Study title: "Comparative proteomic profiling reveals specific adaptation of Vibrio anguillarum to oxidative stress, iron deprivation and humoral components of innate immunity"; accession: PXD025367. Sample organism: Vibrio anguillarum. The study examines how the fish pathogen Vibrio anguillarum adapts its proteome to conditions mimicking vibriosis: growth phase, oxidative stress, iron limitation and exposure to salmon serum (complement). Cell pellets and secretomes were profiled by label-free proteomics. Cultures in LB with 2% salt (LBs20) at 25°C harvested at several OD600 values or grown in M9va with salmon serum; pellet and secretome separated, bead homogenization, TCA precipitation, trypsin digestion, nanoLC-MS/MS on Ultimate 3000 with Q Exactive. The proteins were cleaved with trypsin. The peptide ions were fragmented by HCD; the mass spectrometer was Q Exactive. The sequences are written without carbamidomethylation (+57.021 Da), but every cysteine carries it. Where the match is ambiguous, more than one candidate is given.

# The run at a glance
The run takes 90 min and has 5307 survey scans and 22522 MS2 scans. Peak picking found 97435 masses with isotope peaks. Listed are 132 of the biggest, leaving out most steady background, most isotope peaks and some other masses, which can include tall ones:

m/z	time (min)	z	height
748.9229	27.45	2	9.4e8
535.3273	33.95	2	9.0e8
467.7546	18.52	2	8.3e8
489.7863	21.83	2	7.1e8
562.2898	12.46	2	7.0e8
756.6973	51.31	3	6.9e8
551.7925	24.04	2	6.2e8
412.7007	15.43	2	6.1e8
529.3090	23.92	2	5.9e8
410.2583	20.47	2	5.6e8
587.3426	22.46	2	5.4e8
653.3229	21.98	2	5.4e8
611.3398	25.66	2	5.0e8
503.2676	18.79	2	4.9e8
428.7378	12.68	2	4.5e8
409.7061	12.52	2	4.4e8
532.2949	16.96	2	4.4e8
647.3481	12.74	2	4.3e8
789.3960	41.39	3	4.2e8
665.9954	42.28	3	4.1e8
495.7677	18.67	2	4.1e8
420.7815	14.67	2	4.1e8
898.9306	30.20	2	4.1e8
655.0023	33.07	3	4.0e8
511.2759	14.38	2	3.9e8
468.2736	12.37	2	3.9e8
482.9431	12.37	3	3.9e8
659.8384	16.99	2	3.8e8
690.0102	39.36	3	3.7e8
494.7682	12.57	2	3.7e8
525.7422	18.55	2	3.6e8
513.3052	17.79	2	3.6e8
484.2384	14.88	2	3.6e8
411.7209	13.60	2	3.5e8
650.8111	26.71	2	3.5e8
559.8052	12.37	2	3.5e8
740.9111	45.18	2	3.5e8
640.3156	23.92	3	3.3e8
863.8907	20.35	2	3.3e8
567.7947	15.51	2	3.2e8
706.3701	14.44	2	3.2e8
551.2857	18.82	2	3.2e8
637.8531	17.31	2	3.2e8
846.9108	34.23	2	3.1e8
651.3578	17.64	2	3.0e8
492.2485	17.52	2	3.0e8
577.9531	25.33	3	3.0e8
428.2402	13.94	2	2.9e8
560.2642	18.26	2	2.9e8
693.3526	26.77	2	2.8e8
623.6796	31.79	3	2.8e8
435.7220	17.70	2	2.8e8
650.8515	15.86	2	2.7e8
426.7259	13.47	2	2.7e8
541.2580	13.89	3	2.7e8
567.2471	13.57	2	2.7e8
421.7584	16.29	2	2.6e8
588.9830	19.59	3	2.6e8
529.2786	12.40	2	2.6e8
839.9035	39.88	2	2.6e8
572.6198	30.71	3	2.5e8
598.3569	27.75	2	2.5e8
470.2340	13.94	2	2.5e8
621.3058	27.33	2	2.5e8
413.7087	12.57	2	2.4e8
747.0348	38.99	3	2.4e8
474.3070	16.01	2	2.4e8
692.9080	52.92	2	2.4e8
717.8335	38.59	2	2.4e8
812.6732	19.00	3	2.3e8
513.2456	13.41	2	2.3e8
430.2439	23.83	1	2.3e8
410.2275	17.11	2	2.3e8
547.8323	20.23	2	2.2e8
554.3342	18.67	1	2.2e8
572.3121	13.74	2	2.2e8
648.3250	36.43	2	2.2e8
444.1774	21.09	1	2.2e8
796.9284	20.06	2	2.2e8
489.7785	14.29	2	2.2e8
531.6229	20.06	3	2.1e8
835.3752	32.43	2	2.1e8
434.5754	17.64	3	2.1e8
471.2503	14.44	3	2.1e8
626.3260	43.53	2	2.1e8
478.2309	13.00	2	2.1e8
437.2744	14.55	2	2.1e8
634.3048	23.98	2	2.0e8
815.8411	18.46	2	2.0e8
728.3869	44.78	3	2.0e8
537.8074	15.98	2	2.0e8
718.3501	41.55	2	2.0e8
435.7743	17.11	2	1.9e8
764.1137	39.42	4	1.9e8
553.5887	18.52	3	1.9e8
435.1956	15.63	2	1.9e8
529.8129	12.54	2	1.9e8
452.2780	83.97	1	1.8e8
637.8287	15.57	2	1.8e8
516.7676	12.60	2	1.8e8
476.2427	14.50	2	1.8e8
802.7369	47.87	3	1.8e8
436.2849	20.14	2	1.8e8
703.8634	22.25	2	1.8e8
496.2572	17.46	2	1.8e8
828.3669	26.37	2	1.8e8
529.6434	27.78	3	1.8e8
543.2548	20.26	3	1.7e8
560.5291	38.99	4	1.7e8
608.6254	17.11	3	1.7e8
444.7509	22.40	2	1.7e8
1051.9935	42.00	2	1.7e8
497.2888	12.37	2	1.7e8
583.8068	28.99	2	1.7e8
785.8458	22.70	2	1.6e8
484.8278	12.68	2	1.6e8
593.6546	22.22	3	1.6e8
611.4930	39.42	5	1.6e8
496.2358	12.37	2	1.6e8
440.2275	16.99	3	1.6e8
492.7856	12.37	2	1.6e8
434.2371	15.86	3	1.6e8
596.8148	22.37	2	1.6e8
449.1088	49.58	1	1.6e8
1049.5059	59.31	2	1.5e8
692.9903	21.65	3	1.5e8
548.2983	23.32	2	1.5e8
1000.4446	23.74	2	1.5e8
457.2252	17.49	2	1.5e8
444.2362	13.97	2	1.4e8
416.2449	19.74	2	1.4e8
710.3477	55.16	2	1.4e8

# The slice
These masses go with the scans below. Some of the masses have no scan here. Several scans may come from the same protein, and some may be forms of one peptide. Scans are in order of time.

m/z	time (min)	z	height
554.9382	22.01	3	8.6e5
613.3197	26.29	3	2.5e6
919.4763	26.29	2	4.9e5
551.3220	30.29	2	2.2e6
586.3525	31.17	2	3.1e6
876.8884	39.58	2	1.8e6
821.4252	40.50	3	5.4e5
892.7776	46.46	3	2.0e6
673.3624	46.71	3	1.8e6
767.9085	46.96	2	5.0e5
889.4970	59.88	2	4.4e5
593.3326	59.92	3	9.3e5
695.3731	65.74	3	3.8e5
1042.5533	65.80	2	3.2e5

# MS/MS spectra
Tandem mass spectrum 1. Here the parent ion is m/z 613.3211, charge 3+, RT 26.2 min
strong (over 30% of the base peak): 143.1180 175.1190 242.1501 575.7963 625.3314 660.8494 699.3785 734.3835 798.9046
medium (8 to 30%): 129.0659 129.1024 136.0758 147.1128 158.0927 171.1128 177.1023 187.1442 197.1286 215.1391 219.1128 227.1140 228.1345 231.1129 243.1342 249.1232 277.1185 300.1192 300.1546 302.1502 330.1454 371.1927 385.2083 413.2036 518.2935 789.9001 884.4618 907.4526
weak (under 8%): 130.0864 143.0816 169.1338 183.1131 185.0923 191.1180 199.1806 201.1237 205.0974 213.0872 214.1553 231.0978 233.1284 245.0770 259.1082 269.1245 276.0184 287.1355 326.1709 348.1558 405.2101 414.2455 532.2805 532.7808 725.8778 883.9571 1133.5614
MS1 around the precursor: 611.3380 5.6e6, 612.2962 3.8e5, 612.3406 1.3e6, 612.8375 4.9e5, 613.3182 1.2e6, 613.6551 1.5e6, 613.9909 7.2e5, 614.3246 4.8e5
Call: AGIEFAVSRPYELTER (very strong)
Protein: Sulfite reductase [NADPH] hemoprotein beta-component (cysI, A0ABR9Z3N5)
What each peak is: 734.3835 = y12++; 175.1190 = y1+; 660.8494 = y11++; 798.9046 = y13++; 143.1180 = internal GI-CO; 625.3314 = y10++; 242.1501 = b3+; 575.7963 = y9++; 215.1391 = internal LT; 171.1128 = internal GI; 243.1342 = internal IE; 907.4526 = y7+; 187.1442 = internal LT-CO; 789.9001 = y13-H2O++; 219.1128 = internal FA; 518.2935 = y4+; 136.0758 = Y immonium; 249.1232 = internal EF-CO; 300.1546 = internal GIE; 158.0927 = y1-NH3+; 277.1185 = internal EF; 197.1286 = internal LT-H2O; 884.4618 = y15++ isotope; 371.1927 = b4+; 129.0659 = b2+; 330.1454 = internal EFA-H2O; 191.1180 = internal FA-CO; 348.1558 = internal EFA; 213.0872 = internal TE-H2O; 214.1553 = a3+; 532.7808 = y8++ isotope; 231.0978 = internal TE; 405.2101 = y3+; 532.2805 = y8++; 287.1355 = y2-NH3+; 883.9571 = y15++; 1133.5614 = y9-NH3+; 414.2455 = internal AVSR; 259.1082 = internal EF-H2O

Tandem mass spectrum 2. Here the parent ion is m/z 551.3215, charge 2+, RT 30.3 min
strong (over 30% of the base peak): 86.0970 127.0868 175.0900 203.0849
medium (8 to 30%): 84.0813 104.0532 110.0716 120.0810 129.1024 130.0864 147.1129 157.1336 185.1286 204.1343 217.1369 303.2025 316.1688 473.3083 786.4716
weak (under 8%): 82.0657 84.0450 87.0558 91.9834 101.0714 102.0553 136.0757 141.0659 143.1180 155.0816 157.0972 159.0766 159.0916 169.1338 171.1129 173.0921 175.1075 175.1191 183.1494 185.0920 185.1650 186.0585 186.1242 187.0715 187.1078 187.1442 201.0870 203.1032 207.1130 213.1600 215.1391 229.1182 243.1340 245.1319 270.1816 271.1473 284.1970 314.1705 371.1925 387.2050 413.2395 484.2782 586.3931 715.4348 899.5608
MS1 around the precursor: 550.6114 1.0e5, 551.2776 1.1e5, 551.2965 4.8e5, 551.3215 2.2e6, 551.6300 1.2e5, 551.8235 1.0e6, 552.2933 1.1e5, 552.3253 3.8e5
Call: AMLAEIGLVGK (very strong)
Protein: Sulfite reductase [NADPH] hemoprotein beta-component (cysI, A0ABR9Z3N5)
What each peak is: 86.0970 = L/I immonium; 175.0900 = a2+; 203.0849 = b2+; 204.1343 = y2+; 185.1286 = internal LA; 129.1024 = y1-H2O+; 303.2025 = y3+; 157.1336 = internal LA-CO; 473.3083 = y5+; 147.1129 = y1+; 84.0813 = K-NH3 immonium; 316.1688 = b3+; 104.0532 = M immonium; 786.4716 = y8+; 130.0864 = y1-NH3+; 217.1369 = internal ML-CO; 586.3931 = y6+; 84.0450 = E-H2O immonium; 314.1705 = internal LAE; 371.1925 = internal AEIG; 715.4348 = y7+; 186.1242 = y2-H2O+; 201.0870 = internal AE; 899.5608 = y9+; 284.1970 = internal IGL; 185.1650 = internal LV-CO; 245.1319 = internal ML; 102.0553 = E immonium; 243.1340 = internal EI; 171.1129 = internal IG; 143.1180 = internal IG-CO; 173.0921 = internal AE-CO; 270.1816 = internal GLV; 157.0972 = internal VG; 413.2395 = internal EIGL; 215.1391 = internal EI-CO; 187.1078 = y2-NH3+; 213.1600 = internal LV; 387.2050 = b4+

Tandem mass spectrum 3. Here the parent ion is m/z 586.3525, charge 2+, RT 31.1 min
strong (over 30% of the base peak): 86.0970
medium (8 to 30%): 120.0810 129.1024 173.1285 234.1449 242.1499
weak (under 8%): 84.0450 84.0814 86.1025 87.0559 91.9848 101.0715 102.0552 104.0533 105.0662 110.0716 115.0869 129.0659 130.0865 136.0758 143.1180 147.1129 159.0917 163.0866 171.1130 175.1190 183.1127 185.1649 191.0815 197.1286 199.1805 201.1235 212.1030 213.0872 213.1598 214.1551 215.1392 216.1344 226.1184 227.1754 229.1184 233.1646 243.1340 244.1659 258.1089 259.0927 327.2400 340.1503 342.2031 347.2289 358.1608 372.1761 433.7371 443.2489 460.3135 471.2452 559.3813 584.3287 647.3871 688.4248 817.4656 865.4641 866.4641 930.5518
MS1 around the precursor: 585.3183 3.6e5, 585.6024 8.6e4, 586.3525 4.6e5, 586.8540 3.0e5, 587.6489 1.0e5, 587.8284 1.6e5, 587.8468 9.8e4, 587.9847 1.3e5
Call: AGIIEEVIISK (very strong)
Protein: Sulfite reductase [NADPH] hemoprotein beta-component (cysI, A0ABR9Z3N5)
What each peak is: 86.0970 = L/I immonium; 242.1499 = b3+; 234.1449 = y2+; 173.1285 = internal IS-CO; 129.1024 = y1-H2O+; 199.1805 = internal II-CO; 84.0814 = K-NH3 immonium; 347.2289 = y3+; 147.1129 = y1+; 471.2452 = internal IEEV; 817.4656 = y7+; 185.1649 = internal VI-CO; 358.1608 = internal EEV; 201.1235 = internal IS; 243.1340 = internal IE; 215.1392 = internal IE-CO; 229.1184 = internal EV; 84.0450 = E-H2O immonium; 143.1180 = internal GI-CO; 930.5518 = y8+; 213.1598 = internal VI; 130.0865 = y1-NH3+; 460.3135 = y4+; 688.4248 = y6+; 129.0659 = b2+; 372.1761 = internal IEE; 101.0715 = a2+; 214.1551 = a3+; 259.0927 = internal EE; 102.0552 = E immonium; 227.1754 = internal II; 342.2031 = internal EVI; 171.1130 = internal GI; 216.1344 = y2-H2O+; 340.1503 = internal EEV-H2O; 559.3813 = y5+; 183.1127 = internal IS-H2O

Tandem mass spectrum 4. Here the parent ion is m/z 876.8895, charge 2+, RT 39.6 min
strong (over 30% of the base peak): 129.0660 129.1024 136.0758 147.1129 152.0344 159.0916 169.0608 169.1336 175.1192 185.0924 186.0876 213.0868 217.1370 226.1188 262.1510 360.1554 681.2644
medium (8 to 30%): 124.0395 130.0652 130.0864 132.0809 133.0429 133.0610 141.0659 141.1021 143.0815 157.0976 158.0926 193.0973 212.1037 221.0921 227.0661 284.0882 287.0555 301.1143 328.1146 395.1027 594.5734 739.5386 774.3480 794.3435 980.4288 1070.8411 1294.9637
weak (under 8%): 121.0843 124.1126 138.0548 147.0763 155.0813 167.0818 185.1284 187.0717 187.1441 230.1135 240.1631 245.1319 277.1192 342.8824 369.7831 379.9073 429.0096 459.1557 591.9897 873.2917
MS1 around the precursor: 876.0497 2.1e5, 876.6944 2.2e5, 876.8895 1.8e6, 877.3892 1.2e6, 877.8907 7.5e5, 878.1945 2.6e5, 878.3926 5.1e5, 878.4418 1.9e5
Call: GQDPDFLWIGCSDSR (strong)
Protein: Carbonic anhydrase (can, A0A191W1L0)
What each peak is: 262.1510 = y2+; 159.0916 = W immonium; 186.0876 = b2+; 169.0608 = b2-NH3+; 360.1554 = y3-NH3+; 175.1192 = y1+; 681.2644 = y6+; 794.3435 = y7+; 301.1143 = b3+; 284.0882 = b3-NH3+; 133.0429 = C(cam) immonium; 328.1146 = internal DPD; 158.0926 = a2+; 980.4288 = y8+

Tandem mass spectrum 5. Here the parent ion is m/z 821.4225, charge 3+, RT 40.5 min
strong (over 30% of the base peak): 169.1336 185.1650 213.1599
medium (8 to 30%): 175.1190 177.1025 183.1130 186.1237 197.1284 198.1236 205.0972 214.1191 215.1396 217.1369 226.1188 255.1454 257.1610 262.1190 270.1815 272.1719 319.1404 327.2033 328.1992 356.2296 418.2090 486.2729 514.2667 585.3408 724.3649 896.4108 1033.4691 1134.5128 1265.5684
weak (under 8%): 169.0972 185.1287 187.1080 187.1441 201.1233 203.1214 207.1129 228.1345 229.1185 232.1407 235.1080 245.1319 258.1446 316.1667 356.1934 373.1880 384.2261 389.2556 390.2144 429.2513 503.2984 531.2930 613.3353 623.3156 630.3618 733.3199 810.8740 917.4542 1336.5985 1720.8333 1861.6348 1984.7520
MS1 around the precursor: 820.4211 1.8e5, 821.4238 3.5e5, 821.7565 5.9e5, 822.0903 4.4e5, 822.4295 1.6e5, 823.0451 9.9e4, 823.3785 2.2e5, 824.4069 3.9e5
Call: LVGFNVLVGGGLAMTHGDTSTYPR (very strong)
Protein: Sulfite reductase [NADPH] hemoprotein beta-component (cysI, A0ABR9Z3N5)
What each peak is: 185.1650 = a2+; 213.1599 = b2+; 418.2090 = y3-NH3+; 319.1404 = internal GFN; 272.1719 = y2+; 896.4108 = y8+; 214.1191 = internal NV; 186.1237 = internal NV-CO; 724.3649 = y6+; 175.1190 = y1+; 262.1190 = internal FN; 514.2667 = b5-NH3+; 270.1815 = b3+; 205.0972 = internal GF; 327.2033 = internal NVL; 1134.5128 = y10+; 177.1025 = internal GF-CO; 1033.4691 = y9+; 255.1454 = y2-NH3+; 1265.5684 = y11+; 613.3353 = b6-NH3+; 185.1287 = internal LA; 531.2930 = b5+; 623.3156 = y5+; 228.1345 = internal GGL; 810.8740 = y16++; 316.1667 = internal LAM; 630.3618 = b6+; 503.2984 = a5+; 373.1880 = internal GLAM; 1336.5985 = y12+

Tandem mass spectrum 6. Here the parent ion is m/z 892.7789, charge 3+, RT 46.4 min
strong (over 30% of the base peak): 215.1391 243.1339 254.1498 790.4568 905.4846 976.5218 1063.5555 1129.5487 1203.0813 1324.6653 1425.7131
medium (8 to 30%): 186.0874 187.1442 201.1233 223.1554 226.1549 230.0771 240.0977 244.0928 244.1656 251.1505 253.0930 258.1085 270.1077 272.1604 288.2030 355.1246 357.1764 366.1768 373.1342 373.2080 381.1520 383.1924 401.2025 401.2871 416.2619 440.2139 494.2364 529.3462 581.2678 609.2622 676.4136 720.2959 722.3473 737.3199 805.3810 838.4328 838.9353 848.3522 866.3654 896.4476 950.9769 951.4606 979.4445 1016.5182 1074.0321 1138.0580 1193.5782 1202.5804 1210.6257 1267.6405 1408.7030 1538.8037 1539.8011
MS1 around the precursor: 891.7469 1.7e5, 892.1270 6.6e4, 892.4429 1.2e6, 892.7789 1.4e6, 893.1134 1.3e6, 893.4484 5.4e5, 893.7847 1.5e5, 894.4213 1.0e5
Call: GTIEQDLQDHITGGFSADNFQLIR picked at isotope +1 (very strong)
Protein: Sulfite reductase [NADPH] hemoprotein beta-component (cysI, A0ABR9Z3N5)
What each peak is: 254.1498 = b3-H2O+; 790.4568 = y6+; 1425.7131 = y13+; 1324.6653 = y12+; 1063.5555 = y9+; 243.1339 = internal IE; 905.4846 = y7+; 976.5218 = y8+; 1203.0813 = y21++ isotope; 215.1391 = internal TI; 1129.5487 = y20-NH3++; 529.3462 = y4+; 401.2871 = y3+; 253.0930 = internal DH; 240.0977 = internal EQ-H2O; 355.1246 = internal EQD-H2O; 187.1442 = internal TI-CO; 288.2030 = y2+; 676.4136 = y5+; 1074.0321 = y19++; 1539.8011 = y14+ isotope; 244.0928 = internal QD; 1267.6405 = y11+; 1538.8037 = y14+; 401.2025 = b4+; 1202.5804 = y21++; 1210.6257 = y10+; 951.4606 = y17-NH3++; 383.1924 = b4-H2O+; 366.1768 = internal DHI; 1016.5182 = y18++; 838.9353 = y15++ isotope; 251.1505 = internal HI; 244.1656 = a3+; 494.2364 = internal LQDH; 258.1085 = internal EQ; 838.4328 = y15++; 223.1554 = internal HI-CO; 357.1764 = internal QDL; 272.1604 = b3+; 230.0771 = internal DN; 1138.0580 = y20++; 381.1520 = internal QDH; 373.1342 = internal EQD; 950.9769 = y17-H2O++; 373.2080 = a4+

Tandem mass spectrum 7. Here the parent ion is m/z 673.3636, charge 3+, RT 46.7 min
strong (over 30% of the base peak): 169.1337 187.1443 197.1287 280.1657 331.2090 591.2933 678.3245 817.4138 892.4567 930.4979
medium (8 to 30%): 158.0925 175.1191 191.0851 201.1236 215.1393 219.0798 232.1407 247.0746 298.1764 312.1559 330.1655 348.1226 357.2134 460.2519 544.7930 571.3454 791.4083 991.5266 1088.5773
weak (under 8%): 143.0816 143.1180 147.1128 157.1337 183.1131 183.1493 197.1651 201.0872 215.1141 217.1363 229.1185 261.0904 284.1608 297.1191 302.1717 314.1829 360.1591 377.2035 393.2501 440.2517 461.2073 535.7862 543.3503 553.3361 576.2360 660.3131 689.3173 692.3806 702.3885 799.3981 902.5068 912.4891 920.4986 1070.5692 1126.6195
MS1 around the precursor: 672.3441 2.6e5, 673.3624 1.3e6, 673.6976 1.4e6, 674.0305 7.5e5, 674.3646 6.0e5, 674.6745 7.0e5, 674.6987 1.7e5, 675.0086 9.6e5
Call: KLDTIMDIPVTISMEVGR (very strong)
Protein: Flagellar motor switch protein FliN (fliN, A0AAW4AWG5)
What each peak is: 678.3245 = y6+; 169.1337 = internal PV-CO; 892.4567 = y8+; 930.4979 = b8+; 280.1657 = internal PVT-H2O; 187.1443 = internal TI-CO; 817.4138 = b7+; 591.2933 = y5+; 331.2090 = y3+; 197.1287 = internal PV; 791.4083 = y7+; 298.1764 = internal PVT; 175.1191 = y1+; 460.2519 = y4+; 1088.5773 = y10+; 201.1236 = internal VT; 991.5266 = y9+; 571.3454 = b5+; 348.1226 = internal SME; 215.1393 = internal TI; 232.1407 = y2+; 357.2134 = b3+; 219.0798 = internal SM; 158.0925 = y1-NH3+; 247.0746 = internal MD; 312.1559 = internal LDT-H2O; 191.0851 = internal SM-CO; 544.7930 = y10++; 330.1655 = internal LDT; 702.3885 = b6+; 360.1591 = internal IMD; 553.3361 = b5-H2O+; 215.1141 = y2-NH3+; 261.0904 = internal ME; 902.5068 = a8+; 799.3981 = b7-H2O+; 912.4891 = b8-H2O+; 461.2073 = internal DTIM; 535.7862 = y10-H2O++; 440.2517 = b4-H2O+; 284.1608 = internal TIS-H2O; 302.1717 = internal TIS; 1126.6195 = b10+; 314.1829 = y3-NH3+; 229.1185 = internal LD; 183.1131 = internal VT-H2O; 543.3503 = a5+; 1070.5692 = y10-H2O+; 660.3131 = y6-H2O+

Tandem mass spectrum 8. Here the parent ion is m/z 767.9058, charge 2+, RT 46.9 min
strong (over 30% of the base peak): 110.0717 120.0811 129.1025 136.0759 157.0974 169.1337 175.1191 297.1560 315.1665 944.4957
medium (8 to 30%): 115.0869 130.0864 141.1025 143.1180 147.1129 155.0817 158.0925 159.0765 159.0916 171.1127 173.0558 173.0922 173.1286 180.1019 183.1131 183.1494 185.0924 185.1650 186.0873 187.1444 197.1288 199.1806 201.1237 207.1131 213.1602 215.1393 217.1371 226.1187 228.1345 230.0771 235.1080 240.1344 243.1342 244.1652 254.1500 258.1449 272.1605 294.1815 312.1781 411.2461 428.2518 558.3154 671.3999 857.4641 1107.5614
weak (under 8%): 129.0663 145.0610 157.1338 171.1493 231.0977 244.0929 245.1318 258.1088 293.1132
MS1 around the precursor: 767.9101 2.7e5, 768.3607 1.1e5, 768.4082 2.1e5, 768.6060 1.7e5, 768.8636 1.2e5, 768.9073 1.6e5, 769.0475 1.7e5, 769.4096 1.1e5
Call: (carb)-LTGLYSGELFVHR (strong)
Protein: Carbonic anhydrase (can, A0A191W1L0)
What each peak is: 297.1560 = b3-H2O+; 120.0811 = F immonium; 129.1025 = a1+; 136.0759 = Y immonium; 175.1191 = y1+; 315.1665 = b3+; 110.0717 = H immonium; 157.0974 = b1+; 944.4957 = y8+; 240.1344 = b2-H2O+; 1107.5614 = y9+; 857.4641 = y7+; 272.1605 = internal TGL; 254.1500 = internal TGL-H2O; 312.1781 = y2+; 215.1393 = internal EL-CO; 428.2518 = b4+; 143.1180 = internal GL-CO; 159.0765 = internal TG; 671.3999 = y5+; 411.2461 = y3+; 558.3154 = y4+; 258.1449 = b2+; 158.0925 = y1-NH3+; 171.1127 = internal GL; 243.1342 = internal EL; 145.0610 = internal SG

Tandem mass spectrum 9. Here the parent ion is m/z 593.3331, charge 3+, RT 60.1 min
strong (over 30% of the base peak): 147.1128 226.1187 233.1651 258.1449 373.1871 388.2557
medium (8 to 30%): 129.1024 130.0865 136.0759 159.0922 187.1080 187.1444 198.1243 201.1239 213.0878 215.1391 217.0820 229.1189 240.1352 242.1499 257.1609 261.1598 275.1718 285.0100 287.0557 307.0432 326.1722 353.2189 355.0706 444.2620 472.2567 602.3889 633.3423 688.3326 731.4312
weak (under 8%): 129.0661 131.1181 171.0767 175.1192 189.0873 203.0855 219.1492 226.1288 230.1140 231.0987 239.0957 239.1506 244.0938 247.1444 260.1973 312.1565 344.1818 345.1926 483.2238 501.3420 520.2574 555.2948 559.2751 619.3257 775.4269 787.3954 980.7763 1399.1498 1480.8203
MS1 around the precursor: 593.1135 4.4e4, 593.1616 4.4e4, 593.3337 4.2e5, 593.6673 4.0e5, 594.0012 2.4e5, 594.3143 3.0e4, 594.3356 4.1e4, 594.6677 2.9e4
Call: FLPQFVTDVETILQK (very strong)
Protein: Sulfite reductase [NADPH] hemoprotein beta-component (cysI, A0ABR9Z3N5)
What each peak is: 233.1651 = a2+; 373.1871 = internal PQF; 388.2557 = y3+; 258.1449 = y2-NH3+; 147.1128 = y1+; 129.1024 = y1-H2O+; 130.0865 = y1-NH3+; 731.4312 = y6+; 472.2567 = internal PQFV; 275.1718 = y2+; 261.1598 = b2+; 257.1609 = y2-H2O+; 602.3889 = y5+; 688.3326 = internal PQFVTD; 633.3423 = b5+; 326.1722 = internal ETI-H2O; 344.1818 = internal ETI; 501.3420 = y4+

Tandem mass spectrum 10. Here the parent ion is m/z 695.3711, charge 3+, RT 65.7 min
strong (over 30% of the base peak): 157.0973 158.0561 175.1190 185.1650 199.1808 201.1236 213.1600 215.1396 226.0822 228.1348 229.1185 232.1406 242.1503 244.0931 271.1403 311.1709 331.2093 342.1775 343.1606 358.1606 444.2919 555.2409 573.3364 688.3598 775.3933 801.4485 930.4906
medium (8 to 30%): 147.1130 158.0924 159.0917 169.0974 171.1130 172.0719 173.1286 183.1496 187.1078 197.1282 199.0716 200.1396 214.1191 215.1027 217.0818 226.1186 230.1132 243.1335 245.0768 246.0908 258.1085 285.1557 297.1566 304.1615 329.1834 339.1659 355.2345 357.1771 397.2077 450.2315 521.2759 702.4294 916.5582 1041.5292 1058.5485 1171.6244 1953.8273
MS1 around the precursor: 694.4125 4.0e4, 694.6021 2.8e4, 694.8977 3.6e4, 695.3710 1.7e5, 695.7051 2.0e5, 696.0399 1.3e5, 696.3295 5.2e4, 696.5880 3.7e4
Call: ENITDVQILQEIDELVGR (very strong)
Protein: Sulfite reductase [NADPH] hemoprotein beta-component (cysI, A0ABR9Z3N5)
What each peak is: 175.1190 = y1+; 688.3598 = y6+; 244.0931 = b2+; 232.1406 = y2+; 573.3364 = y5+; 930.4906 = y8+; 801.4485 = y7+; 226.0822 = b2-H2O+; 331.2093 = y3+; 343.1606 = internal DVQ; 555.2409 = b5-H2O+; 444.2919 = y4+; 358.1606 = internal EID; 339.1659 = b3-H2O+; 1058.5485 = y9+; 357.1771 = b3+; 1041.5292 = y9-NH3+; 355.2345 = internal QIL; 1171.6244 = y10+; 329.1834 = a3+; 158.0924 = y1-NH3+

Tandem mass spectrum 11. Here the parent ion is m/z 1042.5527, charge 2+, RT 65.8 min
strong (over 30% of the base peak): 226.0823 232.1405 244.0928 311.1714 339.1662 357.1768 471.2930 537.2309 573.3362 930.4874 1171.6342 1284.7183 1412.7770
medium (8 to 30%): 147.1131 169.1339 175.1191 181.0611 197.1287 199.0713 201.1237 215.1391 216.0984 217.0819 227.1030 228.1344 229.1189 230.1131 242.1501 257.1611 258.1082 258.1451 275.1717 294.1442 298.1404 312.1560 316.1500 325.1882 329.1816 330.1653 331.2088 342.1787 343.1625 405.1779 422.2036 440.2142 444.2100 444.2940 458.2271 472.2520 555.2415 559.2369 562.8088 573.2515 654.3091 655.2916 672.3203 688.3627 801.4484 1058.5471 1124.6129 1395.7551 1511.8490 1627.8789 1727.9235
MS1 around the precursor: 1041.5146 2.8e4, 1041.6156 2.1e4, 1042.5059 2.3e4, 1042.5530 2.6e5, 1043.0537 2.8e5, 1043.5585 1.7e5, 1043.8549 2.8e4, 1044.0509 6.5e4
The same neutral mass as scan 10, at another charge and at about the same time. The peaks in common include scan 10's y3+, y4+, y5+, y6+, y7+, y8+, y9+ and y10+.
Call: ENITDVQILQEIDELVGR (very strong)
Protein: Sulfite reductase [NADPH] hemoprotein beta-component (cysI, A0ABR9Z3N5)
What each peak is: 244.0928 = b2+; 1171.6342 = y10+; 232.1405 = y2+; 573.3362 = y5+; 226.0823 = b2-H2O+; 1284.7183 = y11+; 1412.7770 = y12+; 357.1768 = b3+; 339.1662 = b3-H2O+; 930.4874 = y8+; 440.2142 = b4-H2O+; 331.2088 = y3+; 228.1344 = internal NI; 688.3627 = y6+; 444.2940 = y4+; 1058.5471 = y9+; 175.1191 = y1+; 801.4484 = y7+; 312.1560 = internal ITD-H2O; 1727.9235 = y15+; 555.2415 = b5-H2O+; 197.1287 = internal IT-H2O; 343.1625 = internal DVQ; 444.2100 = internal NITD; 215.1391 = internal IT; 316.1500 = internal TDV; 329.1816 = a3+; 1395.7551 = y12-NH3+; 199.0713 = internal TD-H2O; 573.2515 = b5+; 217.0819 = internal TD; 230.1131 = internal QE-CO; 242.1501 = internal QI; 330.1653 = internal ITD; 1511.8490 = y13+; 672.3203 = b6+; 654.3091 = b6-H2O+; 258.1082 = internal QE; 655.2916 = b6-NH3+; 458.2271 = b4+; 298.1404 = internal TDV-H2O; 229.1189 = internal ID; 216.0984 = a2+; 201.1237 = internal ID-CO

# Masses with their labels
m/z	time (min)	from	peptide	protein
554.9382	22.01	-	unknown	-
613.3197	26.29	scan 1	AGIEFAVSRPYELTER	cysI
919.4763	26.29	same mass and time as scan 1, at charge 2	AGIEFAVSRPYELTER	cysI
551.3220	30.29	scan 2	AMLAEIGLVGK	cysI
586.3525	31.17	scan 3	AGIIEEVIISK	cysI
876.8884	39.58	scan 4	GQDPDFLWIGCSDSR	can
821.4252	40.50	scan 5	LVGFNVLVGGGLAMTHGDTSTYPR	cysI
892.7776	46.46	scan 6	GTIEQDLQDHITGGFSADNFQLIR picked at isotope +1	cysI
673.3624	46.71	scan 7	KLDTIMDIPVTISMEVGR	fliN
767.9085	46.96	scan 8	(carb)-LTGLYSGELFVHR	can
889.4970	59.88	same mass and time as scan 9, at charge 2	FLPQFVTDVETILQK	cysI
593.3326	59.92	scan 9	FLPQFVTDVETILQK	cysI
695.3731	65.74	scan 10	ENITDVQILQEIDELVGR	cysI
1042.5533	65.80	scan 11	ENITDVQILQEIDELVGR	cysI

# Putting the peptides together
- Scans 1, 2, 3, 5, 6, 9, 10 and 11: 7 peptides of Sulfite reductase [NADPH] hemoprotein beta-component (cysI, A0ABR9Z3N5). These scans cover residues 35-58, 251-274, 332-347, 456-470, 493-503, 527-544 and 562-572 of its 577 residues.
- Scans 4 and 8: 2 peptides of Carbonic anhydrase (can, A0A191W1L0). These scans cover residues 32-46 and 52-64 of its 222 residues.